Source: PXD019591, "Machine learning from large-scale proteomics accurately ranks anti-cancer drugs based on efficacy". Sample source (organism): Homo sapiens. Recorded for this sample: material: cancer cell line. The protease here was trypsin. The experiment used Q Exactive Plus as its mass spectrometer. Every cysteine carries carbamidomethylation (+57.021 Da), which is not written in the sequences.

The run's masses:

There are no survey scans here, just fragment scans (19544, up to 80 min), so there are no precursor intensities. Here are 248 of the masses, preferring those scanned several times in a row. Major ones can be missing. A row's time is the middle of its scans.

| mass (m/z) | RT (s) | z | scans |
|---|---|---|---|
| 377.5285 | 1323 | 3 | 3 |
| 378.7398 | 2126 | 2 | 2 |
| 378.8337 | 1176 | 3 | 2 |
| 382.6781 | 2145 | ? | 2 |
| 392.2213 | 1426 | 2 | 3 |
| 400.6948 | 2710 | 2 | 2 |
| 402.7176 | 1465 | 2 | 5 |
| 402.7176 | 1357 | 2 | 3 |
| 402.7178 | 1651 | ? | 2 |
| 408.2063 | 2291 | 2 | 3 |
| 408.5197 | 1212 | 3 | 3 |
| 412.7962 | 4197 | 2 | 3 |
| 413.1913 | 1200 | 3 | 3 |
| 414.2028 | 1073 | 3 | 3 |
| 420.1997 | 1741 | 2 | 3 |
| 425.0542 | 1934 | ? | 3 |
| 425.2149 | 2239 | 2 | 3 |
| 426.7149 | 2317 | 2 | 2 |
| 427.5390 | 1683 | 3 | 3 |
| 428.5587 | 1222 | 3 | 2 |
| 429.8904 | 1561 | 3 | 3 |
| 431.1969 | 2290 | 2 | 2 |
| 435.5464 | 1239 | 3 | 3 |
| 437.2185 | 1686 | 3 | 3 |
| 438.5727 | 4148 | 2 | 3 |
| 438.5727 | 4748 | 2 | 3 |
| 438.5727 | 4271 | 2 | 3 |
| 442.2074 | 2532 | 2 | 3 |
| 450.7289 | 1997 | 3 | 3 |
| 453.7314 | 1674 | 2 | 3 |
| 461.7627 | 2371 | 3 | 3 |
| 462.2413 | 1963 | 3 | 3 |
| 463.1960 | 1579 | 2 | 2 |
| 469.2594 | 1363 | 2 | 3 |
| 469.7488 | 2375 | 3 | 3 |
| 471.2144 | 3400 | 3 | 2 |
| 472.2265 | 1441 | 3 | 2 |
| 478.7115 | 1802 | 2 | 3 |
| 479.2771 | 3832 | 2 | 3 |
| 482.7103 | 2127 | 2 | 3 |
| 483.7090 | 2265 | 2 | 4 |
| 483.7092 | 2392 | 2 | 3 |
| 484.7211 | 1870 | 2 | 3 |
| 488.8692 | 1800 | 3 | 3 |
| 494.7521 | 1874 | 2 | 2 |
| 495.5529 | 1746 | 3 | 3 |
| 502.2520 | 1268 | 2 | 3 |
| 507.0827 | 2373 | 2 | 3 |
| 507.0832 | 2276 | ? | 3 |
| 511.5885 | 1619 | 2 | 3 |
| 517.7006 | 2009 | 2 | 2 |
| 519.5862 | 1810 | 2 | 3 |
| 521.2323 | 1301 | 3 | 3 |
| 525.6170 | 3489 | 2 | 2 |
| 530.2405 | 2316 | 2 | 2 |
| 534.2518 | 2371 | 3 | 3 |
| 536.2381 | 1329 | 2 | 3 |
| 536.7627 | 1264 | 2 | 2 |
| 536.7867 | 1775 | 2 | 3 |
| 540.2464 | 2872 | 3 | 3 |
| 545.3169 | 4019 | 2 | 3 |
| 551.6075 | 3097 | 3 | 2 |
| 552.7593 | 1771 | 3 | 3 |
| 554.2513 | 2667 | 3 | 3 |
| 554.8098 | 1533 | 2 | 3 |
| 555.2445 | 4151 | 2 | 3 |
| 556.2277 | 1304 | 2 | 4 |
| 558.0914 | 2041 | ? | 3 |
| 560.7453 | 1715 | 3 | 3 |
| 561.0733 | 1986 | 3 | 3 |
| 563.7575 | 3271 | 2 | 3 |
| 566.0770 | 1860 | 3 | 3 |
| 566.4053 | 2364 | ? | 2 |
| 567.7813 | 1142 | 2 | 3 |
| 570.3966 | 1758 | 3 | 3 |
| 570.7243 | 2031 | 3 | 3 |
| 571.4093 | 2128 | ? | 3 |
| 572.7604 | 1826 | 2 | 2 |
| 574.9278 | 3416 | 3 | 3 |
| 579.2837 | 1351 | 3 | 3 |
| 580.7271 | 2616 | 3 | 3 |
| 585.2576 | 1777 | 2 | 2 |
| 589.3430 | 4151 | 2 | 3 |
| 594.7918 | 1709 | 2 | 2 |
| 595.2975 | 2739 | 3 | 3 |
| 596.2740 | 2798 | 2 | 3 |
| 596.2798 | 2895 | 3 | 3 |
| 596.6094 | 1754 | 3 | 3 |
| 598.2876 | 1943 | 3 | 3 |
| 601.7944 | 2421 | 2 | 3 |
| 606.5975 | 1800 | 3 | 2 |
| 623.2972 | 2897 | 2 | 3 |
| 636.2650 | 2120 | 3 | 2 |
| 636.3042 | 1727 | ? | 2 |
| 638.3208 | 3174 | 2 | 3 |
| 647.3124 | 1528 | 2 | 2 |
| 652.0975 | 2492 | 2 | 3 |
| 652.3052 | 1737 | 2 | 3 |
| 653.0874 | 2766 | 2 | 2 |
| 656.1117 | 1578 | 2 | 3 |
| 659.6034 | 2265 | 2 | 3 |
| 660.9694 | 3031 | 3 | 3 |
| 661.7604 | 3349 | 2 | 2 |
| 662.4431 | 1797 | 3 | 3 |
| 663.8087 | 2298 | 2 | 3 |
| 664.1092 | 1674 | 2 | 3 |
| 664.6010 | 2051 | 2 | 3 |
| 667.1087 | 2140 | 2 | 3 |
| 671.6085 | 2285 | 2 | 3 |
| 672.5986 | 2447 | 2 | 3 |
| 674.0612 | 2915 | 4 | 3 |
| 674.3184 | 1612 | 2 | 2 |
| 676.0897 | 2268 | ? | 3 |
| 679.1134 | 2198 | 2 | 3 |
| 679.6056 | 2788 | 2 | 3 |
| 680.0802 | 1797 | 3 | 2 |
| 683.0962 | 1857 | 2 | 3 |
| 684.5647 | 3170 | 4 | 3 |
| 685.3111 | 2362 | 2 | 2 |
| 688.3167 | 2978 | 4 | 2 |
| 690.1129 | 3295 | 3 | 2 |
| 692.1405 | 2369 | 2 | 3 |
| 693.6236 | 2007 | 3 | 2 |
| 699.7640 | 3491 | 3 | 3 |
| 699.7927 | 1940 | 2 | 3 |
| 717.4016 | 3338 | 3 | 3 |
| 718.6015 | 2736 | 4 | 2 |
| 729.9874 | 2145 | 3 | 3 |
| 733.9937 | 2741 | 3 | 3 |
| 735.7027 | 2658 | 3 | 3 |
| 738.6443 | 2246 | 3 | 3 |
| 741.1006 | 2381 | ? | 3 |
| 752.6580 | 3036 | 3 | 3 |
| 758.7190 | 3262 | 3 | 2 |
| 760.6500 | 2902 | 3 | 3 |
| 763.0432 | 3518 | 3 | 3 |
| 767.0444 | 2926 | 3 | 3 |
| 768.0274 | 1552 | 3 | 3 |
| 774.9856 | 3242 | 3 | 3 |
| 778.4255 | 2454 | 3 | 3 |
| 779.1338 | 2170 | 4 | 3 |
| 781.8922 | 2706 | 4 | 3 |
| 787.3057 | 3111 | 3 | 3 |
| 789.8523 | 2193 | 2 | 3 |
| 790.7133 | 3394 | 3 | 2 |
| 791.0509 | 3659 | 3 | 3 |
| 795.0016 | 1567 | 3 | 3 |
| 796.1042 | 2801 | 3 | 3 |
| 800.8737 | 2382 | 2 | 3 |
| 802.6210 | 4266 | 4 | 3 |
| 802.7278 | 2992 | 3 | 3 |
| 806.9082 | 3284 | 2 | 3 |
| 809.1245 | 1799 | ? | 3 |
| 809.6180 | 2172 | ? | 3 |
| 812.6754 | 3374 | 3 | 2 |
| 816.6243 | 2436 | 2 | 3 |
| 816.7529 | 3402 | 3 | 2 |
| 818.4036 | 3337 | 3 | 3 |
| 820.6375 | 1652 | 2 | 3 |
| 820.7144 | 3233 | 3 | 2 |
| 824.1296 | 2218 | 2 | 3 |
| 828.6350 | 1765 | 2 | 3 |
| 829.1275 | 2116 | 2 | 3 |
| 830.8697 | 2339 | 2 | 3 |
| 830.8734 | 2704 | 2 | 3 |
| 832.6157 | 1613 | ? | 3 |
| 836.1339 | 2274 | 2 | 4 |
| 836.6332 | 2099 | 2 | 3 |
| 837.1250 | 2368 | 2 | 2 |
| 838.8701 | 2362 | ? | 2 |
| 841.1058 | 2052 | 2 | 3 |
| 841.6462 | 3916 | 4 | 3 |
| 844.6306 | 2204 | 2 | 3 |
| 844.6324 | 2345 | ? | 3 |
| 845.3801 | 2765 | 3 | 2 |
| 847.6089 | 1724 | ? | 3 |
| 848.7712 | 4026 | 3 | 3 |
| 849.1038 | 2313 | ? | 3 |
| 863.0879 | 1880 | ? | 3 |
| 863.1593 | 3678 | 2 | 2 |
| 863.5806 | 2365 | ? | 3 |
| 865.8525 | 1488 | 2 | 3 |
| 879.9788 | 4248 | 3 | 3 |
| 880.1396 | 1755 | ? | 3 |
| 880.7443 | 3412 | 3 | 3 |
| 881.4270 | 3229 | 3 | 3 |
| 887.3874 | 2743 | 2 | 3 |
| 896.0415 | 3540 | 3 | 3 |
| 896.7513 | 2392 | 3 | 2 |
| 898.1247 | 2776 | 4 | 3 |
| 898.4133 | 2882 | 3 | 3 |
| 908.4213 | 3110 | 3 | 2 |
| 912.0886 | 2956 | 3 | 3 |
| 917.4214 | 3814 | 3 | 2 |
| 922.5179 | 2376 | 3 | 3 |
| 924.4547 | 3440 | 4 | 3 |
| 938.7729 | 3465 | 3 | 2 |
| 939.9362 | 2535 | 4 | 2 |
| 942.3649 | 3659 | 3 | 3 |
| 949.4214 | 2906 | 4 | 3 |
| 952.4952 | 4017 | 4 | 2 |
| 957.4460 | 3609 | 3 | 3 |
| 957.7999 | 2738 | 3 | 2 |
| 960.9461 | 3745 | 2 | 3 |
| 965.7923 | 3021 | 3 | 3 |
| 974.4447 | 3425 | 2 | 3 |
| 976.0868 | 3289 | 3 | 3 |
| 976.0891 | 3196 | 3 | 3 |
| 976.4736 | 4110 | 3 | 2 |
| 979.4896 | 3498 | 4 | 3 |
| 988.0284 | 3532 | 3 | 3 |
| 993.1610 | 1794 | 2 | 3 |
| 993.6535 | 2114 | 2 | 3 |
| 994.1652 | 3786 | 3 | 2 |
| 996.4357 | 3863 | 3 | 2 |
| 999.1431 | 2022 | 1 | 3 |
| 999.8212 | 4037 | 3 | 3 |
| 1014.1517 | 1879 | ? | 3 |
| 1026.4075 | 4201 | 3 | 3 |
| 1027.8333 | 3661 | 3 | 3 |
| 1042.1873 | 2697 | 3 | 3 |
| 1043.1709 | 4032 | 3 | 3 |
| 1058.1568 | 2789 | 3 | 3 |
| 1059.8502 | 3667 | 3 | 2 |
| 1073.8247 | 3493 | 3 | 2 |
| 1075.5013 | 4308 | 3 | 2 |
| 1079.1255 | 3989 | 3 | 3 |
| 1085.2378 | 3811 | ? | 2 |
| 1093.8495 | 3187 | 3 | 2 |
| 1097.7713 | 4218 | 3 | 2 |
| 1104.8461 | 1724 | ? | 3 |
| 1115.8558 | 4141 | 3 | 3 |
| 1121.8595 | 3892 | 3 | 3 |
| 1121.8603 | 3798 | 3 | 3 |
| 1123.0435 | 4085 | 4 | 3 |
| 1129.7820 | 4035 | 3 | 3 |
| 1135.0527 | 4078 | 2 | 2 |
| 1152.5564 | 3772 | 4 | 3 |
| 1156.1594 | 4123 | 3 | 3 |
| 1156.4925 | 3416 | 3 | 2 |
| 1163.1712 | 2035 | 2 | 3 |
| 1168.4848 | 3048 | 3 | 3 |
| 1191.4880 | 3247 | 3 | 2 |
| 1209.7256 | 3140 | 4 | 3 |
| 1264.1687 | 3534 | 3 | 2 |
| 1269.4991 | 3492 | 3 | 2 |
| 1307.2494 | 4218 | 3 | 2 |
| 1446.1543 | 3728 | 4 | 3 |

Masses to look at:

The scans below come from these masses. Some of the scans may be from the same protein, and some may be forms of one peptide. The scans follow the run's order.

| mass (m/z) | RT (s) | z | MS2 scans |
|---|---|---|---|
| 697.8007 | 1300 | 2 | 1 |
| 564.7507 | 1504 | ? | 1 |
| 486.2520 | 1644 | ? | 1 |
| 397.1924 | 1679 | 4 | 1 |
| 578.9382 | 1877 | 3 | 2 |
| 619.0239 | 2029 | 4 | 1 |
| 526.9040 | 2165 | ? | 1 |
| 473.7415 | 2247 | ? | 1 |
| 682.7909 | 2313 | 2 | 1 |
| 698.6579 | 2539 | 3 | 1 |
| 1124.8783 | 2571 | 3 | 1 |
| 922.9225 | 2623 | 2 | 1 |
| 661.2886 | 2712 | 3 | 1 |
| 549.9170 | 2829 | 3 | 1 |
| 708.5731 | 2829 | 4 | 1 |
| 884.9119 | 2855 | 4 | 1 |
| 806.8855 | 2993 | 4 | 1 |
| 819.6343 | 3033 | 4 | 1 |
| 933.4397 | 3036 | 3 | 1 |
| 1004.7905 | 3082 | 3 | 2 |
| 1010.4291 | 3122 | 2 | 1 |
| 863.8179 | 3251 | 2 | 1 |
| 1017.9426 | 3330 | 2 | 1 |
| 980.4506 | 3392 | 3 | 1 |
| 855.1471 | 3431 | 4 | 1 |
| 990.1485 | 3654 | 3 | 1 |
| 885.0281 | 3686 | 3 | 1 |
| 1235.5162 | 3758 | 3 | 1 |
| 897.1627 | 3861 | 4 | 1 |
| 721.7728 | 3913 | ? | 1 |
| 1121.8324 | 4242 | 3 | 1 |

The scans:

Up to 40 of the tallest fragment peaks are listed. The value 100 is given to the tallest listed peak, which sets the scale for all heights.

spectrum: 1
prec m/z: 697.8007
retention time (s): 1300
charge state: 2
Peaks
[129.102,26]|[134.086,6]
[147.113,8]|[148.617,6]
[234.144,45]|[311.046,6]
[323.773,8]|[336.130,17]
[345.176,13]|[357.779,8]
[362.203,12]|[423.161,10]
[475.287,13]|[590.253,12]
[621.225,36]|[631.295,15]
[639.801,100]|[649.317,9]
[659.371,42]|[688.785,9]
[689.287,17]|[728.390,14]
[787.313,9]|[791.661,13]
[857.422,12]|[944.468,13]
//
Interpreted peaks: 147.113 (y1 +K), 234.144 (y2 +S), 362.203 (y3 +Q), 475.287 (y4 +L), 659.371 (y6 +PS), 590.253 (y10++), 129.102 (y1-H2O), 345.176 (y3-NH3), 728.390 (y7-H3PO4), 944.468 (y9-H3PO4), 336.130 (b3-NH3), 423.161 (b4-NH3), 689.287 (parent-NH3++)
Candidate: QSHSES(+79.97)PSLQSK (very strong, 98%)
Source protein: Serine/arginine repetitive matrix protein 2 (SRRM2, Q9UQ35)

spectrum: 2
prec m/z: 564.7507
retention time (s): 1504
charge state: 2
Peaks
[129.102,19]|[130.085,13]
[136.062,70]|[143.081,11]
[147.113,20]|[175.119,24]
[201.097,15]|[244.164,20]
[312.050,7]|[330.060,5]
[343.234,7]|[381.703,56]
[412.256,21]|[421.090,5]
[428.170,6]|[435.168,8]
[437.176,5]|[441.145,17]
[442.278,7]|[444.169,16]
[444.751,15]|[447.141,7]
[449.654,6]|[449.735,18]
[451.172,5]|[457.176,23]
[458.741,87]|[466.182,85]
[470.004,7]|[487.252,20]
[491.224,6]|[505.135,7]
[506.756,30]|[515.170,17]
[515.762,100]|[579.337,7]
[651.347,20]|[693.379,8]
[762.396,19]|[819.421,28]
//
Interpreted peaks: 175.119 (y1 +R), 442.278 (y4 +GPL), 579.337 (y5 +H), 693.379 (y7 +GG), 762.396 (y8-H3PO4), 381.703 (y8-H3PO4++), 819.421 (y9-H3PO4), 458.741 (y10-H3PO4++), 487.252 (y11-H3PO4++), 515.762 (parent-H3PO4++)
Candidate: GGPGS(+79.97)GGHGPLR (very strong, 99%)
Source protein: Zinc finger protein 687 (ZNF687, Q8N1G0)

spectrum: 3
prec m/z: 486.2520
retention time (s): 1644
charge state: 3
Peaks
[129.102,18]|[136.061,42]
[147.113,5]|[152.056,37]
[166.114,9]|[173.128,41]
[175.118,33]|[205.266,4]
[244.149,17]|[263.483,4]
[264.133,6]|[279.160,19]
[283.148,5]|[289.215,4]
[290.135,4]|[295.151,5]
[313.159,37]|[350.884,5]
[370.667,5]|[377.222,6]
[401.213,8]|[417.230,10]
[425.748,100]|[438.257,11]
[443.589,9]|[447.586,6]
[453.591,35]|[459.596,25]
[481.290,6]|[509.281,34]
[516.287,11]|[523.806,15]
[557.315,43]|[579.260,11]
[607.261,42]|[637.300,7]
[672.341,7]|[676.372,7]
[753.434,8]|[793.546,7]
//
Interpreted peaks: 175.118 (y1 +R), 166.114 (y2++ +R), 557.315 (y4 +PE), 279.160 (y4++), 753.434 (y6 +PV), 377.222 (y6++), 425.748 (y7++ +P), 523.806 (y9++ +PV), 607.261 (b5), 417.230 (y7-NH3++), 313.159 (b3-H3PO4), 509.281 (b5-H3PO4), 579.260 (a5), 453.591 (parent-H3PO4+++)
Candidate: RSS(+79.97)PVPPVPERR (strong, 85%); alternatively RS(+79.97)SPVPPVPERR (very weak, 10%)
These differ only in where the modification sits.
Source protein: Protein FAM83H (FAM83H, Q6ZRV2)

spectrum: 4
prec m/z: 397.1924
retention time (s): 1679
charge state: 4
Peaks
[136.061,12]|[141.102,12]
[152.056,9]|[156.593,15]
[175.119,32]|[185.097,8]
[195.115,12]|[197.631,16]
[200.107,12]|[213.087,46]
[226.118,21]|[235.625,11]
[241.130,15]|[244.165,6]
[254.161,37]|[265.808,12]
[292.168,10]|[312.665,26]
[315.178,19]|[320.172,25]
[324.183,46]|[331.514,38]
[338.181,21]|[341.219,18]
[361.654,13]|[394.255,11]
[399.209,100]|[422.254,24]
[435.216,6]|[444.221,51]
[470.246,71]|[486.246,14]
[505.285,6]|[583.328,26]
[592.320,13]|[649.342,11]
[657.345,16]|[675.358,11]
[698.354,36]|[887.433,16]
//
Interpreted peaks: 175.119 (y1 +R), 156.593 (y2++ +H), 399.209 (y3 +S), 200.107 (y3++), 470.246 (y4 +A), 235.625 (y4++), 583.328 (y5 +L), 292.168 (y5++), 195.115 (y5+++), 698.354 (y6 +D), 265.808 (y7+++ +P), 254.161 (b2 +PR), 422.254 (b4 +PA), 505.285 (b5-H2O), 592.320 (b6-H2O), 394.255 (a4), 213.087 (internal PD)
Candidate: PRPATST(+79.97)PDLASHR (weak, 55%); alternatively PRPATS(+79.97)TPDLASHR (very weak, 30%); alternatively PRPAT(+79.97)STPDLASHR (very weak, 10%)
These differ only in where the modification sits.
Source protein: Tyrosine-protein phosphatase non-receptor type 14 (PTPN14, Q15678)

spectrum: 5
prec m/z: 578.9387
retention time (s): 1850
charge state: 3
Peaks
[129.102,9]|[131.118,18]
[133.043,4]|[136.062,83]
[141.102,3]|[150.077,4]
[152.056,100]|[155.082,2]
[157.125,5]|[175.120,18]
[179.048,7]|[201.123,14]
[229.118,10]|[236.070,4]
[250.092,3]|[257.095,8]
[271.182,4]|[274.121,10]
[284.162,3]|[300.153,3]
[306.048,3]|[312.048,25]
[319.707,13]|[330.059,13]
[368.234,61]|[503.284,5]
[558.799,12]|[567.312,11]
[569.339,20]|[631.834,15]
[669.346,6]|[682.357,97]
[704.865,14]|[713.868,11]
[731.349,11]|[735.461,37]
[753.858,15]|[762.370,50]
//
Interpreted peaks: 175.120 (y1 +R), 271.182 (y4++ +PIR), 319.707 (y5++ +P), 735.461 (y6 +P), 368.234 (y6++), 731.349 (y12++), 274.121 (b2 +IC), 503.284 (y9-H3PO4++), 567.312 (y10-H3PO4++), 631.834 (y11-H3PO4++), 682.357 (y12-H3PO4++), 762.370 (y13-H3PO4++), 133.043 (immonium C(cam))
Candidate: ICTEQSNS(+79.97)PPPIRR (moderate, 65%); alternatively ICTEQS(+79.97)NSPPPIRR (very weak, 35%)
These differ only in where the modification sits.
Source protein: Tyrosine-protein phosphatase non-receptor type 14 (PTPN14, Q15678)

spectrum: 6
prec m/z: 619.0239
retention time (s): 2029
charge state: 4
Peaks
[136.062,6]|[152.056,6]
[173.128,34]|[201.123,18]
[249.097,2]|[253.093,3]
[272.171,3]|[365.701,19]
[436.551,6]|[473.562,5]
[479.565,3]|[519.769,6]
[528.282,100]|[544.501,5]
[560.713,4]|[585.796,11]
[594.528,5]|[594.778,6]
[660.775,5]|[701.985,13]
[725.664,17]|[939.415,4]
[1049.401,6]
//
Interpreted peaks: 272.171 (y2 +PR), 365.701 (y6++), 528.282 (y9++ +PLD), 585.796 (y10++ +D), 436.551 (y11+++ +H), 479.565 (y12+++ +E), 201.123 (b2 +SL), 519.769 (y9-NH3++), 939.415 (b9-H3PO4), 660.775 (b12-H3PO4++), 173.128 (a2), 594.528 (parent-H3PO4++++), 253.093 (internal HD), 594.778 (parent-H3PO4++++ iso1)
Candidate: SLAPDRS(+79.97)DDEHDPLDNTSRPR (strong, 85%); alternatively something unlisted (very weak, 15%)
Source protein: Unconventional myosin-XVIIIa (MYO18A, Q92614)

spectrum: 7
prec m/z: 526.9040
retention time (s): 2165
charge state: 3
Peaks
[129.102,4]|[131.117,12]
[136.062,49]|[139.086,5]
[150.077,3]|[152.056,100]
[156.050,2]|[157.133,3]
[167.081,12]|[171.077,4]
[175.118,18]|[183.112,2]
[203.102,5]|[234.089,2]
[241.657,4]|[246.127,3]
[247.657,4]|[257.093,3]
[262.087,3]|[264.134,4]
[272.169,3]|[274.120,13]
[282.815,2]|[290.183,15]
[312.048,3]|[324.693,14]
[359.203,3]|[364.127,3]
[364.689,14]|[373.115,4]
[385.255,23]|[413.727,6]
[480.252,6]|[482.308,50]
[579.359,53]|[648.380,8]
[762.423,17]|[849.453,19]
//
Interpreted peaks: 175.118 (y1 +R), 385.255 (y3 +PI), 482.308 (y4 +P), 241.657 (y4++), 579.359 (y5 +P), 290.183 (y5++), 274.120 (b2 +IC), 648.380 (y6-H3PO4), 324.693 (y6-H3PO4++), 762.423 (y7-H3PO4), 849.453 (y8-H3PO4), 246.127 (a2), 234.089 (internal CT-CO), 262.087 (internal CT)
Candidate: ICTEQSNS(+79.97)PPPIR (very strong, 99%)
Source protein: Tyrosine-protein phosphatase non-receptor type 14 (PTPN14, Q15678)

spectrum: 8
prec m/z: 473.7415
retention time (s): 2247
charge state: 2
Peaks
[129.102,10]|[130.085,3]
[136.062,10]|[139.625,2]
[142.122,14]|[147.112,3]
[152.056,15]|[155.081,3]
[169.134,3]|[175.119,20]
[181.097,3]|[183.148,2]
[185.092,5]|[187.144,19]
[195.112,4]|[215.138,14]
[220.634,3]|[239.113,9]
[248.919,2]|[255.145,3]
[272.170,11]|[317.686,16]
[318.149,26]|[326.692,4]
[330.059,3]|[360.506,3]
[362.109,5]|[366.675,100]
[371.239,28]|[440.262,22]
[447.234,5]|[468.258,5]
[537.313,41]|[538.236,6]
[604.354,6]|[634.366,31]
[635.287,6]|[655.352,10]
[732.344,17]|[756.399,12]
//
Interpreted peaks: 175.119 (y1 +R), 371.239 (y3 +PV), 538.236 (y4 +S(+79.97)), 635.287 (y5 +P), 318.149 (y5++), 732.344 (y6 +P), 366.675 (y6++), 215.138 (b2 +LT), 440.262 (y4-H3PO4), 220.634 (y4-H3PO4++), 537.313 (y5-H3PO4), 634.366 (y6-H3PO4), 317.686 (y6-H3PO4++), 187.144 (a2), 195.112 (internal PP), 362.109 (internal PPS(+79.97))
Candidate: LTPPS(+79.97)PVR (very strong, 99%)
Source protein: Protein phosphatase 1 regulatory subunit 35 (PPP1R35, Q8TAP8)

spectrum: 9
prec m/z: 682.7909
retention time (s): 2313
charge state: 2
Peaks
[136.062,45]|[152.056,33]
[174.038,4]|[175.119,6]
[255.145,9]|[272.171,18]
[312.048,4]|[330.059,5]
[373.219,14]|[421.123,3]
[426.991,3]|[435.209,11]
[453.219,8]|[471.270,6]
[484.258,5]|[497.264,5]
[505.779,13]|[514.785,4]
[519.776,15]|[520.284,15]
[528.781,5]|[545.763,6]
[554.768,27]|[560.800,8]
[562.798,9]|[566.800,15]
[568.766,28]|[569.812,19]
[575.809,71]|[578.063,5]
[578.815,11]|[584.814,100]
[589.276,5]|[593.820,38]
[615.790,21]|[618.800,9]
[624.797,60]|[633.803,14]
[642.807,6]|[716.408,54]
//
Interpreted peaks: 175.119 (y1 +R), 272.171 (y2 +P), 373.219 (y3 +T), 520.284 (y4 +F), 716.408 (y6 +PV), 255.145 (y2-NH3), 471.270 (y8-H3PO4++), 554.768 (y9-H3PO4++), 633.803 (parent-H3PO4++)
Candidate: ASS(+79.97)RS(+79.97)PVFTPR (moderate, 70%); alternatively AS(+79.97)SRS(+79.97)PVFTPR (very weak, 30%)
These differ only in where the modification sits.
Source protein: Isoform 3 of Guanine nucleotide exchange factor VAV2 (VAV2, P52735-3)

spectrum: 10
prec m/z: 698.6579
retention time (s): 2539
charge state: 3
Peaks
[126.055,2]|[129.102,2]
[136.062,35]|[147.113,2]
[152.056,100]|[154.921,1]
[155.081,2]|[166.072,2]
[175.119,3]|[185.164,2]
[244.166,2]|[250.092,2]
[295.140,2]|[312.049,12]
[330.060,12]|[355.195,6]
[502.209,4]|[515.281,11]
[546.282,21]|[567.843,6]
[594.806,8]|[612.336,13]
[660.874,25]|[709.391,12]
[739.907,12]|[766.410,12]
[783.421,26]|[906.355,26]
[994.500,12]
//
Interpreted peaks: 147.113 (y1 +K), 515.281 (y5), 612.336 (y6 +P), 709.391 (y7 +P), 766.410 (y8 +G), 994.500 (y10 +PM), 546.282 (y11++ +P), 594.806 (y12++ +P), 355.195 (b4), 906.355 (b9), 129.102 (y1-H2O)
Candidate: VPASETS(+79.97)PGPPPMGPPPPSSK (moderate, 65%); alternatively VPAS(+79.97)ETSPGPPPMGPPPPSSK (very weak, 15%); alternatively VPASET(+79.97)SPGPPPMGPPPPSSK (very weak, 10%)
These differ only in where the modification sits.
Source protein: Steroid receptor RNA activator 1 (SRA1, Q9HD15)

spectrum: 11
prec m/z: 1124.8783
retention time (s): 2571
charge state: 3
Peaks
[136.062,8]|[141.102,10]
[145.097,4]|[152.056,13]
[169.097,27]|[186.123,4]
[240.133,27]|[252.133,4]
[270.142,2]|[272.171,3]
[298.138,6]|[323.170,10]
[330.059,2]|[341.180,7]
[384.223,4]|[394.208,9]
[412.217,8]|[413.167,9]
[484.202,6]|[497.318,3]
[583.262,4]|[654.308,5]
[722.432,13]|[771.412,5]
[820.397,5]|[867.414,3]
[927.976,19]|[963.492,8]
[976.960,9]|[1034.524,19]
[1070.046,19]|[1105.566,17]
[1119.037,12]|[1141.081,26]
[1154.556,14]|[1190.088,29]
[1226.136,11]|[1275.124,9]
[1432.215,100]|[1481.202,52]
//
Interpreted peaks: 272.171 (y2 +PR), 497.318 (y4 +PK), 722.432 (y6 +PQ), 820.397 (y14++), 976.960 (y17++ +PSE), 1119.037 (y21++), 1154.556 (y22++ +A), 1275.124 (y25++ +AVA), 1481.202 (y29++), 270.142 (b3 +TAP), 341.180 (b4 +A), 412.217 (b5 +A), 771.412 (y14-H3PO4++), 927.976 (y17-H3PO4++), 963.492 (y18-H3PO4++), 1034.524 (y20-H3PO4++), 1070.046 (y21-H3PO4++), 1105.566 (y22-H3PO4++), 1141.081 (y23-H3PO4++), 1226.136 (y25-H3PO4++), 1432.215 (y29-H3PO4++), 252.133 (b3-H2O), 323.170 (b4-H2O), 394.208 (b5-H2O), 145.097 (a2), 384.223 (a5), 141.102 (internal AP-CO), 169.097 (internal AP), 240.133 (internal APA), 298.138 (internal PAE), 413.167 (internal PAED), 484.202 (internal PAEDA)
Candidate: TAPAAPAEDAVAAAAAAPSEPSEPSRPS(+79.97)PQPKPR (moderate, 70%); alternatively TAPAAPAEDAVAAAAAAPSEPS(+79.97)EPSRPSPQPKPR (very weak, 10%); alternatively TAPAAPAEDAVAAAAAAPSEPSEPS(+79.97)RPSPQPKPR (very weak, 5%)
These differ only in where the modification sits.
Source protein: Pleckstrin homology-like domain family A member 2 (PHLDA2, Q53GA4)

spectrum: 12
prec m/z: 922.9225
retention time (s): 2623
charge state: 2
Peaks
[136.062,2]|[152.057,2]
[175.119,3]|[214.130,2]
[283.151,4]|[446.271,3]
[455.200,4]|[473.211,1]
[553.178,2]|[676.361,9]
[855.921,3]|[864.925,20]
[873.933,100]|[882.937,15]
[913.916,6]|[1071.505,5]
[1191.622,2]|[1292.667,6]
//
Interpreted peaks: 175.119 (y1 +R), 446.271 (y4 +ASI), 676.361 (y6 +TE), 1191.622 (y11), 1292.667 (y12 +T), 214.130 (b2 +RG), 553.178 (b5 +S(+79.97)GD), 283.151 (b3-H3PO4), 455.200 (b5-H3PO4), 1071.505 (b11-H3PO4), 873.933 (parent-H3PO4++), 913.916 (parent-H2O++)
Candidate: RGS(+79.97)GDTSISIDTEASIR (strong, 90%)
Source protein: Leucine-rich repeat flightless-interacting protein 1 (LRRFIP1, Q32MZ4)

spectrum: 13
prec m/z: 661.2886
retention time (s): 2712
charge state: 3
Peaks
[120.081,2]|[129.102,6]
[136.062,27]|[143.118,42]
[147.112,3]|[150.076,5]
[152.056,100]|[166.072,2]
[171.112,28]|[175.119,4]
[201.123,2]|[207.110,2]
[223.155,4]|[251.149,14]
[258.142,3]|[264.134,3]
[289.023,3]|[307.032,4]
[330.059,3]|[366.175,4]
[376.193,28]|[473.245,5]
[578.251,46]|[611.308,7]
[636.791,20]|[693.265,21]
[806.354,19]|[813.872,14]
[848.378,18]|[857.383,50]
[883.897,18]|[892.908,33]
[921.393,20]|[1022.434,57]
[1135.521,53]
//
Interpreted peaks: 175.119 (y1 +R), 376.193 (y3 +SN), 578.251 (y5 +SD), 806.354 (y7 +ID), 921.393 (y8 +D), 1022.434 (y9 +T), 1135.521 (y10 +L), 636.791 (y11++ +H), 171.112 (b2 +VA), 258.142 (b3 +S), 813.872 (y15-H3PO4++), 857.383 (y16-H3PO4++), 892.908 (y17-H3PO4++), 143.118 (a2), 223.155 (internal LH-CO), 251.149 (internal LH), 366.175 (internal DLH)
Candidate: VASGS(+79.97)DLHLTDIDSDSNR (strong, 95%)
Source protein: Unconventional myosin-XVIIIa (MYO18A, Q92614)

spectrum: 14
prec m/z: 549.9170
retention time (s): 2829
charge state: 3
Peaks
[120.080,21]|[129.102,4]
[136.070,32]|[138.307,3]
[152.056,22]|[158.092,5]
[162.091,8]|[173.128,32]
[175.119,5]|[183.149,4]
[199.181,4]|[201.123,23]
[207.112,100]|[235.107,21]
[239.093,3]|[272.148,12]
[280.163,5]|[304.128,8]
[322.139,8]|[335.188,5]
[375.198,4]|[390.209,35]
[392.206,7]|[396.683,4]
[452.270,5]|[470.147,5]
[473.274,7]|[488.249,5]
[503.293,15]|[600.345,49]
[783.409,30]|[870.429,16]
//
Interpreted peaks: 175.119 (y1 +R), 390.209 (y3 +SQ), 503.293 (y4 +I), 600.345 (y5 +P), 235.107 (b2 +SF), 322.139 (b3 +S), 158.092 (y1-NH3), 335.188 (y6-H3PO4++), 783.409 (y7-H3PO4), 392.206 (y7-H3PO4++), 304.128 (b3-H2O), 488.249 (b5-H2O), 207.112 (a2), 173.128 (internal SL-CO), 201.123 (internal SL), 120.080 (immonium F)
Candidate: SFSLASSSNS(+79.97)PISQR (very strong, 99%)
Source protein: Oxysterol-binding protein-related protein 11 (OSBPL11, Q9BXB4)

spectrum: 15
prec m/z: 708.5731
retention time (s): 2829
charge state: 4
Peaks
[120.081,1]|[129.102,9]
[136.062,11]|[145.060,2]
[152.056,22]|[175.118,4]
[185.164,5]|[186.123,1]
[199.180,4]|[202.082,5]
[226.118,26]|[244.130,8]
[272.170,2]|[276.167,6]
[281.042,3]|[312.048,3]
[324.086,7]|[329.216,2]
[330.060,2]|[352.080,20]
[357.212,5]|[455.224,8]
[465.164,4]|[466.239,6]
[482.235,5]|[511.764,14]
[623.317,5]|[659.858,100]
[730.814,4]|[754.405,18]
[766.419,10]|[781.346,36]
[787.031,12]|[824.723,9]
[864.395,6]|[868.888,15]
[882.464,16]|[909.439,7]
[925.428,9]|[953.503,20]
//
Interpreted peaks: 175.118 (y1 +R), 466.239 (y4 +GSF), 781.346 (y7 +GEE), 909.439 (y8 +K), 455.224 (y8++), 511.764 (y9++ +L), 145.060 (b2 +GS), 244.130 (b3 +V), 357.212 (b4 +I), 226.118 (b3-H2O), 329.216 (a4), 120.081 (immonium F)
Candidate: GSVILDSGHLSTASSS(+79.97)DDLKGEEGSFR (very weak, 20%); alternatively GSVILDSGHLSTAS(+79.97)SSDDLKGEEGSFR (very weak, 20%); alternatively GSVILDSGHLSTASS(+79.97)SDDLKGEEGSFR (very weak, 15%); alternatively GSVILDSGHLS(+79.97)TASSSDDLKGEEGSFR (very weak, 15%); alternatively something unlisted (very weak, 30%)
These differ only in where the modification sits.
Source protein: Unconventional myosin-XVIIIa (MYO18A, Q92614), if the peptide is right

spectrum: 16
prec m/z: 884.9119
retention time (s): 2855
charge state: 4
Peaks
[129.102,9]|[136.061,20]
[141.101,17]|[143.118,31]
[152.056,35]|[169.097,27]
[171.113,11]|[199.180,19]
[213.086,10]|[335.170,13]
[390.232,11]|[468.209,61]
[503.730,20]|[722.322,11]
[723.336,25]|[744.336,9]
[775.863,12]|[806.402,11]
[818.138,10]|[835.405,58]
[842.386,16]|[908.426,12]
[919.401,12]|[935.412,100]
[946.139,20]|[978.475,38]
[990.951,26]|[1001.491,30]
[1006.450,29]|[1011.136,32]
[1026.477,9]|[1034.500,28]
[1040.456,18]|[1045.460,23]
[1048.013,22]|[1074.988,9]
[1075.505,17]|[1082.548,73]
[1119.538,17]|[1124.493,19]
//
Interpreted peaks: 390.232 (y3 +KDK), 723.336 (y6 +MSD), 935.412 (y8 +PD), 468.209 (y8++), 1006.450 (y9 +A), 503.730 (y9++), 1119.538 (y10 +L), 806.402 (y16++), 1082.548 (y21++), 842.386 (y32++++), 171.113 (b2 +AV), 129.102 (y1-H2O), 143.118 (a2)
Candidate: AVPAPS(+79.97)PGPTHNS(+79.97)PELGRPPAAGVLAPDMSDKDK (weak, 45%); alternatively AVPAPS(+79.97)PGPT(+79.97)HNSPELGRPPAAGVLAPDMSDKDK (very weak, 5%); alternatively AVPAPSPGPT(+79.97)HNS(+79.97)PELGRPPAAGVLAPDMSDKDK (very weak, 5%); alternatively something unlisted (weak, 45%)
These differ only in where the modification sits.
Source protein: Protein FAM83H (FAM83H, Q6ZRV2), if the peptide is right

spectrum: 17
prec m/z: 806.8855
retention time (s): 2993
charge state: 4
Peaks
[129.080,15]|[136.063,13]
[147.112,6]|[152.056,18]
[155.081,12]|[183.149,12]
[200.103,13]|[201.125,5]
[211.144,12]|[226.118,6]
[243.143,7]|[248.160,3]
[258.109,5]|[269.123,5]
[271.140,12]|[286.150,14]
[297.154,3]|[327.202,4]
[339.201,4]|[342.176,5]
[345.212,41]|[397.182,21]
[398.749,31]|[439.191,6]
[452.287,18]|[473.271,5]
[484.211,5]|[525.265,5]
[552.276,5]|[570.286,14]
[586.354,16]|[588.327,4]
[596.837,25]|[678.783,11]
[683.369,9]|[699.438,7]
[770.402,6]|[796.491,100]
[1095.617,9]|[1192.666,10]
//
Interpreted peaks: 147.112 (y1 +K), 248.160 (y2 +T), 345.212 (y3 +P), 473.271 (y4 +Q), 586.354 (y5 +L), 699.438 (y6 +L), 796.491 (y7 +P), 398.749 (y7++), 1095.617 (y11), 1192.666 (y12 +P), 596.837 (y12++), 200.103 (b3 +GAA), 271.140 (b4 +A), 342.176 (b5 +A), 570.286 (b7 +DL), 683.369 (b8 +L), 770.402 (b9 +S), 327.202 (y3-H2O), 588.327 (y12-NH3++), 439.191 (b6-H2O), 552.276 (b7-H2O), 243.143 (a4), 155.081 (internal PG), 183.149 (internal PL-CO), 211.144 (internal PL), 226.118 (internal QP), 258.109 (internal AAD), 269.123 (internal PGGG), 339.201 (internal QPL), 397.182 (internal PGGGQ), 452.287 (internal QPLL)
Candidate: GAAAADLLSSS(+79.97)PESQHGGTQSPGGGQPLLQPTK (weak, 40%); alternatively GAAAADLLSSSPESQHGGTQS(+79.97)PGGGQPLLQPTK (very weak, 25%); alternatively GAAAADLLSSSPES(+79.97)QHGGTQSPGGGQPLLQPTK (very weak, 10%); alternatively GAAAADLLSS(+79.97)SPESQHGGTQSPGGGQPLLQPTK (very weak, 5%); alternatively something unlisted (very weak, 20%)
These differ only in where the modification sits.
Source protein: Tyrosine-protein phosphatase non-receptor type 23 (PTPN23, Q9H3S7), if the peptide is right

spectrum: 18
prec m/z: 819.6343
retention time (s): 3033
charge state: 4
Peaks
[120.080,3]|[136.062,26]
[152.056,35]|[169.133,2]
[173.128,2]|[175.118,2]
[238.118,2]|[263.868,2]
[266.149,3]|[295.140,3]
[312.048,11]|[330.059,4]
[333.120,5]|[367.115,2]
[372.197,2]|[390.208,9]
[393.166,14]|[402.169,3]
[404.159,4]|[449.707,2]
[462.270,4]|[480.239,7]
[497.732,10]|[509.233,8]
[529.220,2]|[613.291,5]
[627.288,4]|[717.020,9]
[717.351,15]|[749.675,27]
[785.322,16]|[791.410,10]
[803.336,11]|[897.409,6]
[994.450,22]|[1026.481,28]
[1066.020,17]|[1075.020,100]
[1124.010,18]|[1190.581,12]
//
Interpreted peaks: 175.118 (y1 +R), 390.208 (y3 +QS), 897.409 (y8), 994.450 (y9 +P), 497.732 (y9++), 1190.581 (y11 +PV), 1124.010 (y20++), 749.675 (y20+++), 333.120 (b3 +M(+15.99)GQ), 404.159 (b4 +A), 803.336 (b8), 372.197 (y3-H2O), 1075.020 (y20-H3PO4++), 785.322 (b8-H2O), 266.149 (internal PPA), 509.233 (internal PPAQD), 120.080 (immonium F)
Candidate: M(+15.99)GQAPSQSLLPPAQDQPRS(+79.97)PVPSAFSDQSR (strong, 90%)
Source protein: Serine/arginine repetitive matrix protein 2 (SRRM2, Q9UQ35)

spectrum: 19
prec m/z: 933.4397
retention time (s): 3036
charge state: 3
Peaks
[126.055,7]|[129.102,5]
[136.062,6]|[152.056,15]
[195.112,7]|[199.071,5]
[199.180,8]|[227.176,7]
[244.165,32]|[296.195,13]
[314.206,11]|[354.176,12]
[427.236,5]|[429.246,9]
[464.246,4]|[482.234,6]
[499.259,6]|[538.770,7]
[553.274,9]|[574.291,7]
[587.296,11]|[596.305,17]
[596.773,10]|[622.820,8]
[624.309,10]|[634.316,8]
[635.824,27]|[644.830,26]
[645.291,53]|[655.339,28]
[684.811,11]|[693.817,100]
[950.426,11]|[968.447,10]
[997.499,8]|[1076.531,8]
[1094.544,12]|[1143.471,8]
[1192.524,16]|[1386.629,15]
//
Interpreted peaks: 244.165 (y2 +PK), 429.246 (y4 +GQ), 655.339 (y6 +PE), 1192.524 (y11), 645.291 (y12++ +P), 1386.629 (y13 +P), 693.817 (y13++), 227.176 (b2 +LL), 314.206 (b3 +S), 129.102 (y1-H2O), 1094.544 (y11-H3PO4), 596.305 (y12-H3PO4++), 644.830 (y13-H3PO4++), 684.811 (y13-H2O++), 296.195 (b3-H2O), 427.236 (b4-H2O), 199.180 (a2), 195.112 (internal PP), 354.176 (internal PGAQ), 482.234 (internal PGAQGA)
Candidate: LLSMPGAQGAAAAGSEPPPATTS(+79.97)PEGQPK (moderate, 65%); alternatively LLSMPGAQGAAAAGSEPPPATT(+79.97)SPEGQPK (very weak, 15%); alternatively LLSMPGAQGAAAAGSEPPPAT(+79.97)TSPEGQPK (very weak, 10%)
These differ only in where the modification sits.
Source protein: Histone-lysine N-methyltransferase EHMT2 (EHMT2, Q96KQ7)

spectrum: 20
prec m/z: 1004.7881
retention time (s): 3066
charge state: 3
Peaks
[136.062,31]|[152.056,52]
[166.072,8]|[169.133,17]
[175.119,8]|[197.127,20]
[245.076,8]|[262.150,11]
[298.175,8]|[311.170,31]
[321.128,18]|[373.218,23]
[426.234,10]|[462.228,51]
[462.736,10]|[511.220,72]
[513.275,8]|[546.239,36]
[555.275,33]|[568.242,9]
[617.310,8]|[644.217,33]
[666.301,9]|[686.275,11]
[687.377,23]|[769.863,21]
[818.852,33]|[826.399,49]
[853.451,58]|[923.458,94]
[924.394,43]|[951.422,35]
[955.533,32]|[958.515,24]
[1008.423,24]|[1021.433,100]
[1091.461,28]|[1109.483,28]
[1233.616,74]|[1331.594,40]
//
Interpreted peaks: 175.119 (y1 +R), 373.218 (y3 +PT), 1021.433 (y9), 511.220 (y9++), 568.242 (y10++ +N), 1331.594 (y12 +PV), 666.301 (y12++), 644.217 (b6), 513.275 (y5-H3PO4), 826.399 (y8-H3PO4), 923.458 (y9-H3PO4), 462.228 (y9-H3PO4++), 1233.616 (y12-H3PO4), 617.310 (y12-H3PO4++), 321.128 (b4-H3PO4), 546.239 (b6-H3PO4), 1008.423 (b10-H2O), 1109.483 (b11-H2O), 169.133 (internal PV-CO), 197.127 (internal PV), 298.175 (internal PLS), 311.170 (internal PVN), 426.234 (internal PLSQ), 555.275 (internal PLSQE)
Candidate: HGGS(+79.97)PQPLATTPLSQEPVNPPSEAS(+79.97)PTR (strong, 90%)
Source protein: Serine/arginine repetitive matrix protein 2 (SRRM2, Q9UQ35)

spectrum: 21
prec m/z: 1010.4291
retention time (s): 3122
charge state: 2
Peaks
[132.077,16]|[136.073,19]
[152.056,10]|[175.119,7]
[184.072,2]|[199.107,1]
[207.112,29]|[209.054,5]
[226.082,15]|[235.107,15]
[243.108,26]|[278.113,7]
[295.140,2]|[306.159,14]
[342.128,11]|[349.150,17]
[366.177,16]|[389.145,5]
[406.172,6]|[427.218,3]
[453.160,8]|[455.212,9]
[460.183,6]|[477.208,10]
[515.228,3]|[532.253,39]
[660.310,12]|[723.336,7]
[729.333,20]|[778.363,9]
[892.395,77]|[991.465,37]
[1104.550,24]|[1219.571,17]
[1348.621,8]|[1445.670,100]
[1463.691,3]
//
Interpreted peaks: 175.119 (y1 +R), 306.159 (y2 +M), 532.253 (y4 +PE), 660.310 (y5 +Q), 235.107 (b2 +AY), 349.150 (b3 +N), 477.208 (b4 +Q), 515.228 (y4-NH3), 729.333 (y6-H3PO4), 892.395 (y7-H3PO4), 991.465 (y8-H3PO4), 1104.550 (y9-H3PO4), 1219.571 (y10-H3PO4), 1348.621 (y11-H3PO4), 1445.670 (y12-H3PO4), 723.336 (y12-H3PO4++), 460.183 (b4-NH3), 207.112 (a2), 243.108 (internal NQ), 278.113 (internal YN), 342.128 (internal PED), 406.172 (internal YNQ), 455.212 (internal PEDL), 136.073 (immonium Y)
Candidate: AYNQPEDLVYS(+79.97)QPEMR (strong, 95%)
Source protein: Tyrosine-protein phosphatase non-receptor type 14 (PTPN14, Q15678)

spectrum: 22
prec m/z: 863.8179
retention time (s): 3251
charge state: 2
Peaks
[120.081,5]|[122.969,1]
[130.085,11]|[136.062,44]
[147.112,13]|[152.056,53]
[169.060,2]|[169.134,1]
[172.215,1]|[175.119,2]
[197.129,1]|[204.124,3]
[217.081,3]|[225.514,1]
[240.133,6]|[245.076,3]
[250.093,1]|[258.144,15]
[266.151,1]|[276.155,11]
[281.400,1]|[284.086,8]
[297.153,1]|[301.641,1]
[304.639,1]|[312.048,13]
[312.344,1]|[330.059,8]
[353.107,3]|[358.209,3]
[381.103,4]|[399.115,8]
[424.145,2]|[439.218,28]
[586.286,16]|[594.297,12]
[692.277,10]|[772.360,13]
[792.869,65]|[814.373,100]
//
Interpreted peaks: 147.112 (y1 +K), 276.155 (y2 +E), 439.218 (y3 +Y), 586.286 (y4 +F), 772.360 (y5 +W), 130.085 (y1-NH3), 258.144 (y2-H2O), 169.060 (b2-NH3), 284.086 (b3-NH3), 399.115 (b4-NH3), 120.081 (immonium F)
Candidate: QGDDEQS(+79.97)DWFYEK (strong, 90%)
Source protein: G patch domain-containing protein 2 (GPATCH2, Q9NW75)

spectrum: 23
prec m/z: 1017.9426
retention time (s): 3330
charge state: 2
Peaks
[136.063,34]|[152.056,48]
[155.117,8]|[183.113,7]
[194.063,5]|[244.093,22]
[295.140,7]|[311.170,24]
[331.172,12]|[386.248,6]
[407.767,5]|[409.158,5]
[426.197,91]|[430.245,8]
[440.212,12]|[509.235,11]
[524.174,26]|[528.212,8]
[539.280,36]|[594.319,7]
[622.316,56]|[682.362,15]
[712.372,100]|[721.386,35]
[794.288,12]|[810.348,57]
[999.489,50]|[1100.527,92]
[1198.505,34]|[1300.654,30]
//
Interpreted peaks: 528.212 (y4), 810.348 (y7 +PGQ), 1198.505 (y11), 524.174 (b4), 331.172 (y3-H3PO4), 430.245 (y4-H3PO4), 712.372 (y7-H3PO4), 999.489 (y10-H3PO4), 1100.527 (y11-H3PO4), 1300.654 (y13-H3PO4), 183.113 (b2-H3PO4), 311.170 (b3-H3PO4), 426.197 (b4-H3PO4), 539.280 (b5-H3PO4), 244.093 (internal QD)
Candidate: S(+79.97)IQDLTVTGTEPGQVSS(+79.97)R (weak, 50%); alternatively S(+79.97)IQDLTVTGTEPGQVS(+79.97)SR (weak, 45%)
These differ only in where the modification sits.
Source protein: Mitogen-activated protein kinase kinase kinase 7 (MAP3K7, O43318)

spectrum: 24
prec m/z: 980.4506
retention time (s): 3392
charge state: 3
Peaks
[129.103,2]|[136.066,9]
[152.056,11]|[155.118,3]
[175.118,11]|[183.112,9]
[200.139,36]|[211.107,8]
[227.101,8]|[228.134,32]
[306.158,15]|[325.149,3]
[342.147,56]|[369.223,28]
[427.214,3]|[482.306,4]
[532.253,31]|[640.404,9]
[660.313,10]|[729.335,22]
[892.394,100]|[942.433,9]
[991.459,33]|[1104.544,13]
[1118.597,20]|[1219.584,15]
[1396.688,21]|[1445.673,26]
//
Compared with scan 21, this peptide measures about 919.49 Da heavier. The peaks in common include that scan's y1, y2, y4 and y5. Moved by the same mass: scan 21's b4 to 1396.688 (b12 here).
Interpreted peaks: 175.118 (y1 +R), 306.158 (y2 +M), 532.253 (y4 +PE), 660.313 (y5 +Q), 942.433 (y23+++), 228.134 (b2 +NL), 1396.688 (b12), 729.335 (y6-H3PO4), 892.394 (y7-H3PO4), 991.459 (y8-H3PO4), 1104.544 (y9-H3PO4), 1445.673 (y12-H3PO4), 211.107 (b2-NH3), 325.149 (b3-NH3), 200.139 (a2), 227.101 (internal PE)
Candidate: NLNIINTHAYNQPEDLVYS(+79.97)QPEMR (strong, 90%)
Source protein: Tyrosine-protein phosphatase non-receptor type 14 (PTPN14, Q15678)

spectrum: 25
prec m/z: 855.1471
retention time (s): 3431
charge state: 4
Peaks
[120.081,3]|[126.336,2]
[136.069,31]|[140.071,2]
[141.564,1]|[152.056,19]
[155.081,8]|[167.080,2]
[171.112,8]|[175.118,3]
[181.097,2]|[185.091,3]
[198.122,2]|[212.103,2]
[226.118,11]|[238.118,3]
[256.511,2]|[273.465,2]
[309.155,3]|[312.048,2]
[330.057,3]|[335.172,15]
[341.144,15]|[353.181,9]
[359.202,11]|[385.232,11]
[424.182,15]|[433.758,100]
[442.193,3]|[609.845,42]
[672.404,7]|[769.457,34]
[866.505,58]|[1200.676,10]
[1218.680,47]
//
Interpreted peaks: 175.118 (y1 +R), 359.202 (y3 +PS), 672.404 (y6 +SIL), 769.457 (y7 +P), 385.232 (y7++), 866.505 (y8 +P), 433.758 (y8++), 1218.680 (y12), 609.845 (y12++), 1200.676 (y12-H2O), 155.081 (internal PG), 167.080 (internal PS-H2O), 185.091 (internal PS), 198.122 (internal PQ-CO), 212.103 (internal NP), 226.118 (internal PQ), 341.144 (internal PQD), 353.181 (internal PGPT), 442.193 (internal PQDT)
Candidate: TSSDSALHTSVMNPS(+79.97)PQDTYPGPTPPSILPSR (very weak, 15%); alternatively TS(+79.97)SDSALHTSVMNPSPQDTYPGPTPPSILPSR (very weak, 10%); alternatively TSS(+79.97)DSALHTSVMNPSPQDTYPGPTPPSILPSR (very weak, 5%); alternatively TSSDSALHTS(+79.97)VMNPSPQDTYPGPTPPSILPSR (very weak, 5%); alternatively something unlisted (moderate, 65%)
These differ only in where the modification sits.
Source protein: CREB-regulated transcription coactivator 2 (CRTC2, Q53ET0), if the peptide is right

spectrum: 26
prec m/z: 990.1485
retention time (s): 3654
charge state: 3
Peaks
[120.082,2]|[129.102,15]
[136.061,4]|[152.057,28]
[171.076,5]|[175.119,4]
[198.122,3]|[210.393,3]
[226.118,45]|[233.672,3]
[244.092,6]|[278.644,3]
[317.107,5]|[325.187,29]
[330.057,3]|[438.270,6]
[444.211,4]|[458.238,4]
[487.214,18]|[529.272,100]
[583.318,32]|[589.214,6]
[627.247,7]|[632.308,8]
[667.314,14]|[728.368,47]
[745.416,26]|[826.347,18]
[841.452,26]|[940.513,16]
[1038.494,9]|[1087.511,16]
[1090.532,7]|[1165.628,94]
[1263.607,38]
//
Interpreted peaks: 175.119 (y1 +R), 627.247 (y5), 826.347 (y7 +AQ), 1038.494 (y9 +VL), 1263.607 (y11 +PQ), 632.308 (y11++), 745.416 (b6), 1090.532 (b9 +SEE), 667.314 (b11++ +NE), 529.272 (y5-H3PO4), 728.368 (y7-H3PO4), 841.452 (y8-H3PO4), 940.513 (y9-H3PO4), 1165.628 (y11-H3PO4), 583.318 (y11-H3PO4++), 198.122 (internal PQ-CO), 226.118 (internal PQ), 244.092 (internal QD), 325.187 (internal PQV), 438.270 (internal LPQV), 120.082 (immonium F)
Candidate: KFQDLLSEENESTALPQVLAQPS(+79.97)TSR (weak, 45%); alternatively KFQDLLSEENESTALPQVLAQPSTS(+79.97)R (very weak, 25%); alternatively KFQDLLSEENESTALPQVLAQPST(+79.97)SR (very weak, 15%)
These differ only in where the modification sits.
Source protein: Serine/threonine-protein kinase Chk2 (CHEK2, O96017)

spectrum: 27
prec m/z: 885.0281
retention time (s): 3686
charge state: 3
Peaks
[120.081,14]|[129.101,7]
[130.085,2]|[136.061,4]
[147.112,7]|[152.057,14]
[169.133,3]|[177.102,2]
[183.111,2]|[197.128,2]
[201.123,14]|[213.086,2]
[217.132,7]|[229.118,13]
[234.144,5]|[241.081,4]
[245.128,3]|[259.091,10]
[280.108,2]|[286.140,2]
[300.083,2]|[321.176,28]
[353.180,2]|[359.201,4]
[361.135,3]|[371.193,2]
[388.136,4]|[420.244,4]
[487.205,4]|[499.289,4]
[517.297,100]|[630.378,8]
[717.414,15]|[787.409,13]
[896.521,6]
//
Interpreted peaks: 147.112 (y1 +K), 234.144 (y2 +S), 321.176 (y3 +S), 420.244 (y4 +V), 517.297 (y5 +P), 630.378 (y6 +L), 717.414 (y7 +S), 229.118 (b2 +VE), 487.205 (b4 +EE), 129.101 (y1-H2O), 130.085 (y1-NH3), 499.289 (y5-H2O), 201.123 (a2), 169.133 (internal PV-CO), 197.128 (internal PV), 213.086 (internal DP), 217.132 (internal PF-CO), 241.081 (internal EE-H2O), 245.128 (internal PF), 259.091 (internal EE), 361.135 (internal STGD), 371.193 (internal PVSS), 388.136 (internal EEE), 120.081 (immonium F)
Candidate: VEEESTGDPFGFDS(+79.97)DDESLPVSSK (weak, 55%); alternatively VEEES(+79.97)TGDPFGFDSDDESLPVSSK (very weak, 15%); alternatively VEEEST(+79.97)GDPFGFDSDDESLPVSSK (very weak, 15%)
These differ only in where the modification sits.
Source protein: Wings apart-like protein homolog (WAPL, Q7Z5K2)

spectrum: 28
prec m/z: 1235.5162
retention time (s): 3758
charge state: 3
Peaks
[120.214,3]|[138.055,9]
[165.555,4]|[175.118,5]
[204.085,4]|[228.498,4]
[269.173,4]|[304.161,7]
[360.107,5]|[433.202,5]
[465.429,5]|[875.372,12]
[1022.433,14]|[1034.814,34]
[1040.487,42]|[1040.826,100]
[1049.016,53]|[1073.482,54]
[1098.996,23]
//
Interpreted peaks: 175.118 (y1 +R), 304.161 (y2 +E), 433.202 (y3 +E), 875.372 (y7), 1022.433 (y8 +F), 1040.487 (y17-H2O++), 1049.016 (y18-H3PO4++)
Candidate: (-17.03)-QYDPPAESQQSES(+79.97)PPRRDSLAS(+79.97)LFPSEEEER (very weak, 20%); alternatively (-17.03)-QYDPPAESQQSES(+79.97)PPRRDS(+79.97)LASLFPSEEEER (very weak, 15%); alternatively something unlisted (moderate, 65%)
These differ only in where the modification sits.
Source protein: Kinesin light chain 3 (KLC3, Q6P597), if the peptide is right

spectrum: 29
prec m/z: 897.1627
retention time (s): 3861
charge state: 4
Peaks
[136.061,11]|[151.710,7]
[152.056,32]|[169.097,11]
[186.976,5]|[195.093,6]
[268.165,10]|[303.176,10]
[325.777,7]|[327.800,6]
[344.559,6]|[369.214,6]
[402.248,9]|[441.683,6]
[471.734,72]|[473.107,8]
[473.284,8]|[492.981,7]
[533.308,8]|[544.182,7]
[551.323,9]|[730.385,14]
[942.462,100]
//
Interpreted peaks: 303.176 (y2 +QR), 402.248 (y3 +V), 473.284 (y4 +A), 730.385 (y6 +QE), 942.462 (y8 +PD), 471.734 (y8++), 551.323 (b6), 533.308 (b6-H2O), 169.097 (internal PA), 268.165 (internal PAV), 369.214 (internal PAVT)
Candidate: GPSPLVTMT(+79.97)PAVPAVTPVDEESSDGEPDQEAVQR (very weak, 20%); alternatively GPS(+79.97)PLVTMTPAVPAVTPVDEESSDGEPDQEAVQR (very weak, 20%); alternatively GPSPLVTMTPAVPAVT(+79.97)PVDEESSDGEPDQEAVQR (very weak, 10%); alternatively something unlisted (weak, 50%)
These differ only in where the modification sits.
Source protein: a variant or close relative of Serine/threonine-protein kinase SIK3 (SIK3, Q9Y2K2), if the peptide is right

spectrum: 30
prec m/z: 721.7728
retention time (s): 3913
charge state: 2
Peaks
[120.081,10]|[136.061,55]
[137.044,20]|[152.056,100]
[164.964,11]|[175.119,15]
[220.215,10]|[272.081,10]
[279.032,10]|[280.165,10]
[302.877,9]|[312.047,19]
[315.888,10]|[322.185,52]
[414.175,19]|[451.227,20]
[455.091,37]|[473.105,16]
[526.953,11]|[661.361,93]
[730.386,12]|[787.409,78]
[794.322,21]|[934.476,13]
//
Interpreted peaks: 175.119 (y1 +R), 322.185 (y2 +F), 451.227 (y3 +E), 661.361 (y5 +PL), 730.386 (y6-H3PO4), 787.409 (y7-H3PO4), 934.476 (y8-H3PO4), 120.081 (immonium F)
Candidate: ENS(+79.97)FGS(+79.97)PLEFR (very strong, 99%)
Source protein: Serine/arginine repetitive matrix protein 2 (SRRM2, Q9UQ35)

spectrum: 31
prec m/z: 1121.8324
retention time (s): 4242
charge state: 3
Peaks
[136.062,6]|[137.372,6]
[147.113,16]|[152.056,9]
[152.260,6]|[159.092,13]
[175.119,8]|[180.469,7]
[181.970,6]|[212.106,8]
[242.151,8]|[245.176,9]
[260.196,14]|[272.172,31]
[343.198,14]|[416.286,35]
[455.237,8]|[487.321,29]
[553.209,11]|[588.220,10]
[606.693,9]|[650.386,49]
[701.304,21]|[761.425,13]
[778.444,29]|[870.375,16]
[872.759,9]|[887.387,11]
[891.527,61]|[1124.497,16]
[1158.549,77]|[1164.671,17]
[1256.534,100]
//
Interpreted peaks: 147.113 (y1 +K), 260.196 (y2 +L), 416.286 (y4 +GV), 487.321 (y5 +A), 650.386 (y6 +Y), 778.444 (y7 +Q), 891.527 (y8 +L), 242.151 (b3 +LGA), 343.198 (b4 +T), 761.425 (y7-NH3), 159.092 (immonium W)
Candidate: LGATPETDEDLAWDSDNDSS(+79.97)SSVLQYAGVLK (very weak, 25%); alternatively LGATPETDEDLAWDSDNDS(+79.97)SSSVLQYAGVLK (very weak, 20%); alternatively LGATPET(+79.97)DEDLAWDSDNDSSSSVLQYAGVLK (very weak, 20%); alternatively LGATPETDEDLAWDS(+79.97)DNDSSSSVLQYAGVLK (very weak, 15%); alternatively something unlisted (very weak, 20%)
These differ only in where the modification sits.
Source protein: Uncharacterized protein C19orf47 (C19orf47, Q8N9M1), if the peptide is right

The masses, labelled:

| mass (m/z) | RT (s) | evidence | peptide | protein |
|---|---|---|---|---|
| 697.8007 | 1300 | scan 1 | QSHSES(+79.97)PSLQSK | SRRM2 |
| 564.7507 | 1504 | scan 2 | GGPGS(+79.97)GGHGPLR | ZNF687 |
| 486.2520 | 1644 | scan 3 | RSS(+79.97)PVPPVPERR (site uncertain) | FAM83H |
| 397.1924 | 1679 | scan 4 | PRPATST(+79.97)PDLASHR (site uncertain) | PTPN14 |
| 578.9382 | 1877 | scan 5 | ICTEQSNS(+79.97)PPPIRR (site uncertain) | PTPN14 |
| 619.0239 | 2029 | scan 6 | SLAPDRS(+79.97)DDEHDPLDNTSRPR | MYO18A |
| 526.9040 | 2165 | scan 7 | ICTEQSNS(+79.97)PPPIR | PTPN14 |
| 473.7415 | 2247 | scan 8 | LTPPS(+79.97)PVR | PPP1R35 |
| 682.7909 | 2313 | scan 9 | ASS(+79.97)RS(+79.97)PVFTPR (site uncertain) | VAV2 |
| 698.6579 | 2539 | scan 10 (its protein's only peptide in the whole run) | VPASETS(+79.97)PGPPPMGPPPPSSK (site uncertain) | SRA1 (rests on one peptide) |
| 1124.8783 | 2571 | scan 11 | TAPAAPAEDAVAAAAAAPSEPSEPSRPS(+79.97)PQPKPR (site uncertain) | PHLDA2 |
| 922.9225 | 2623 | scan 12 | RGS(+79.97)GDTSISIDTEASIR | LRRFIP1 |
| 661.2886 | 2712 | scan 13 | VASGS(+79.97)DLHLTDIDSDSNR | MYO18A |
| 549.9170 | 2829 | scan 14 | SFSLASSSNS(+79.97)PISQR | OSBPL11 |
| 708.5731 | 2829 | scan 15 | GSVILDSGHLSTASSS(+79.97)DDLKGEEGSFR (only a guess) | MYO18A, if the peptide is right |
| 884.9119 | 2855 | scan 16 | AVPAPS(+79.97)PGPTHNS(+79.97)PELGRPPAAGVLAPDMSDKDK (only a guess) | FAM83H, if the peptide is right |
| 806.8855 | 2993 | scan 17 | GAAAADLLSSS(+79.97)PESQHGGTQSPGGGQPLLQPTK (only a guess) | PTPN23, if the peptide is right |
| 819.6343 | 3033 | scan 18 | M(+15.99)GQAPSQSLLPPAQDQPRS(+79.97)PVPSAFSDQSR | SRRM2 |
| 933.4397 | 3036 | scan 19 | LLSMPGAQGAAAAGSEPPPATTS(+79.97)PEGQPK (site uncertain) | EHMT2 |
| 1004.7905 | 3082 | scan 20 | HGGS(+79.97)PQPLATTPLSQEPVNPPSEAS(+79.97)PTR | SRRM2 |
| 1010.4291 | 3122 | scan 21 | AYNQPEDLVYS(+79.97)QPEMR | PTPN14 |
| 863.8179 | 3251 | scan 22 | QGDDEQS(+79.97)DWFYEK | GPATCH2 |
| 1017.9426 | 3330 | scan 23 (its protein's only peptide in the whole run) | S(+79.97)IQDLTVTGTEPGQVSS(+79.97)R (site uncertain) | MAP3K7 (rests on one peptide) |
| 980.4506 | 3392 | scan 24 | NLNIINTHAYNQPEDLVYS(+79.97)QPEMR | PTPN14 |
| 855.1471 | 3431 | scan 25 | TSSDSALHTSVMNPS(+79.97)PQDTYPGPTPPSILPSR (only a guess) | CRTC2, if the peptide is right |
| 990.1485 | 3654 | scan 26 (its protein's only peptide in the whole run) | KFQDLLSEENESTALPQVLAQPS(+79.97)TSR (site uncertain) | CHEK2 (rests on one peptide) |
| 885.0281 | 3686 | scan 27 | VEEESTGDPFGFDS(+79.97)DDESLPVSSK (site uncertain) | WAPL |
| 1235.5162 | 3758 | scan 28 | (-17.03)-QYDPPAESQQSES(+79.97)PPRRDSLAS(+79.97)LFPSEEEER (only a guess) | KLC3, if the peptide is right |
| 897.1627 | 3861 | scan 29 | GPSPLVTMT(+79.97)PAVPAVTPVDEESSDGEPDQEAVQR (only a guess) | a variant or close relative of SIK3, if the peptide is right |
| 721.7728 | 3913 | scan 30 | ENS(+79.97)FGS(+79.97)PLEFR | SRRM2 |
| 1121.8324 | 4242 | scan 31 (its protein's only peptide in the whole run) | LGATPETDEDLAWDSDNDSS(+79.97)SSVLQYAGVLK (only a guess) | C19orf47, if the peptide is right (rests on one peptide) |

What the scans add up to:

- Scans 1, 18, 20 and 30: 4 peptides of Serine/arginine repetitive matrix protein 2 (SRRM2, Q9UQ35). These scans cover residues 374-401, 1078-1089, 1324-1334 and 2431-2460 of its 2752 residues.
- Scans 4, 5, 7, 21 and 24: 5 peptides of Tyrosine-protein phosphatase non-receptor type 14 (PTPN14, Q15678). These scans cover residues 307-320, 468-491 and 573-586 of its 1187 residues.
- Scans 6 and 13: 2 peptides of Unconventional myosin-XVIIIa (MYO18A, Q92614). These scans cover residues 70-87 and 2014-2034 of its 2054 residues. Scan 15 may belong here too.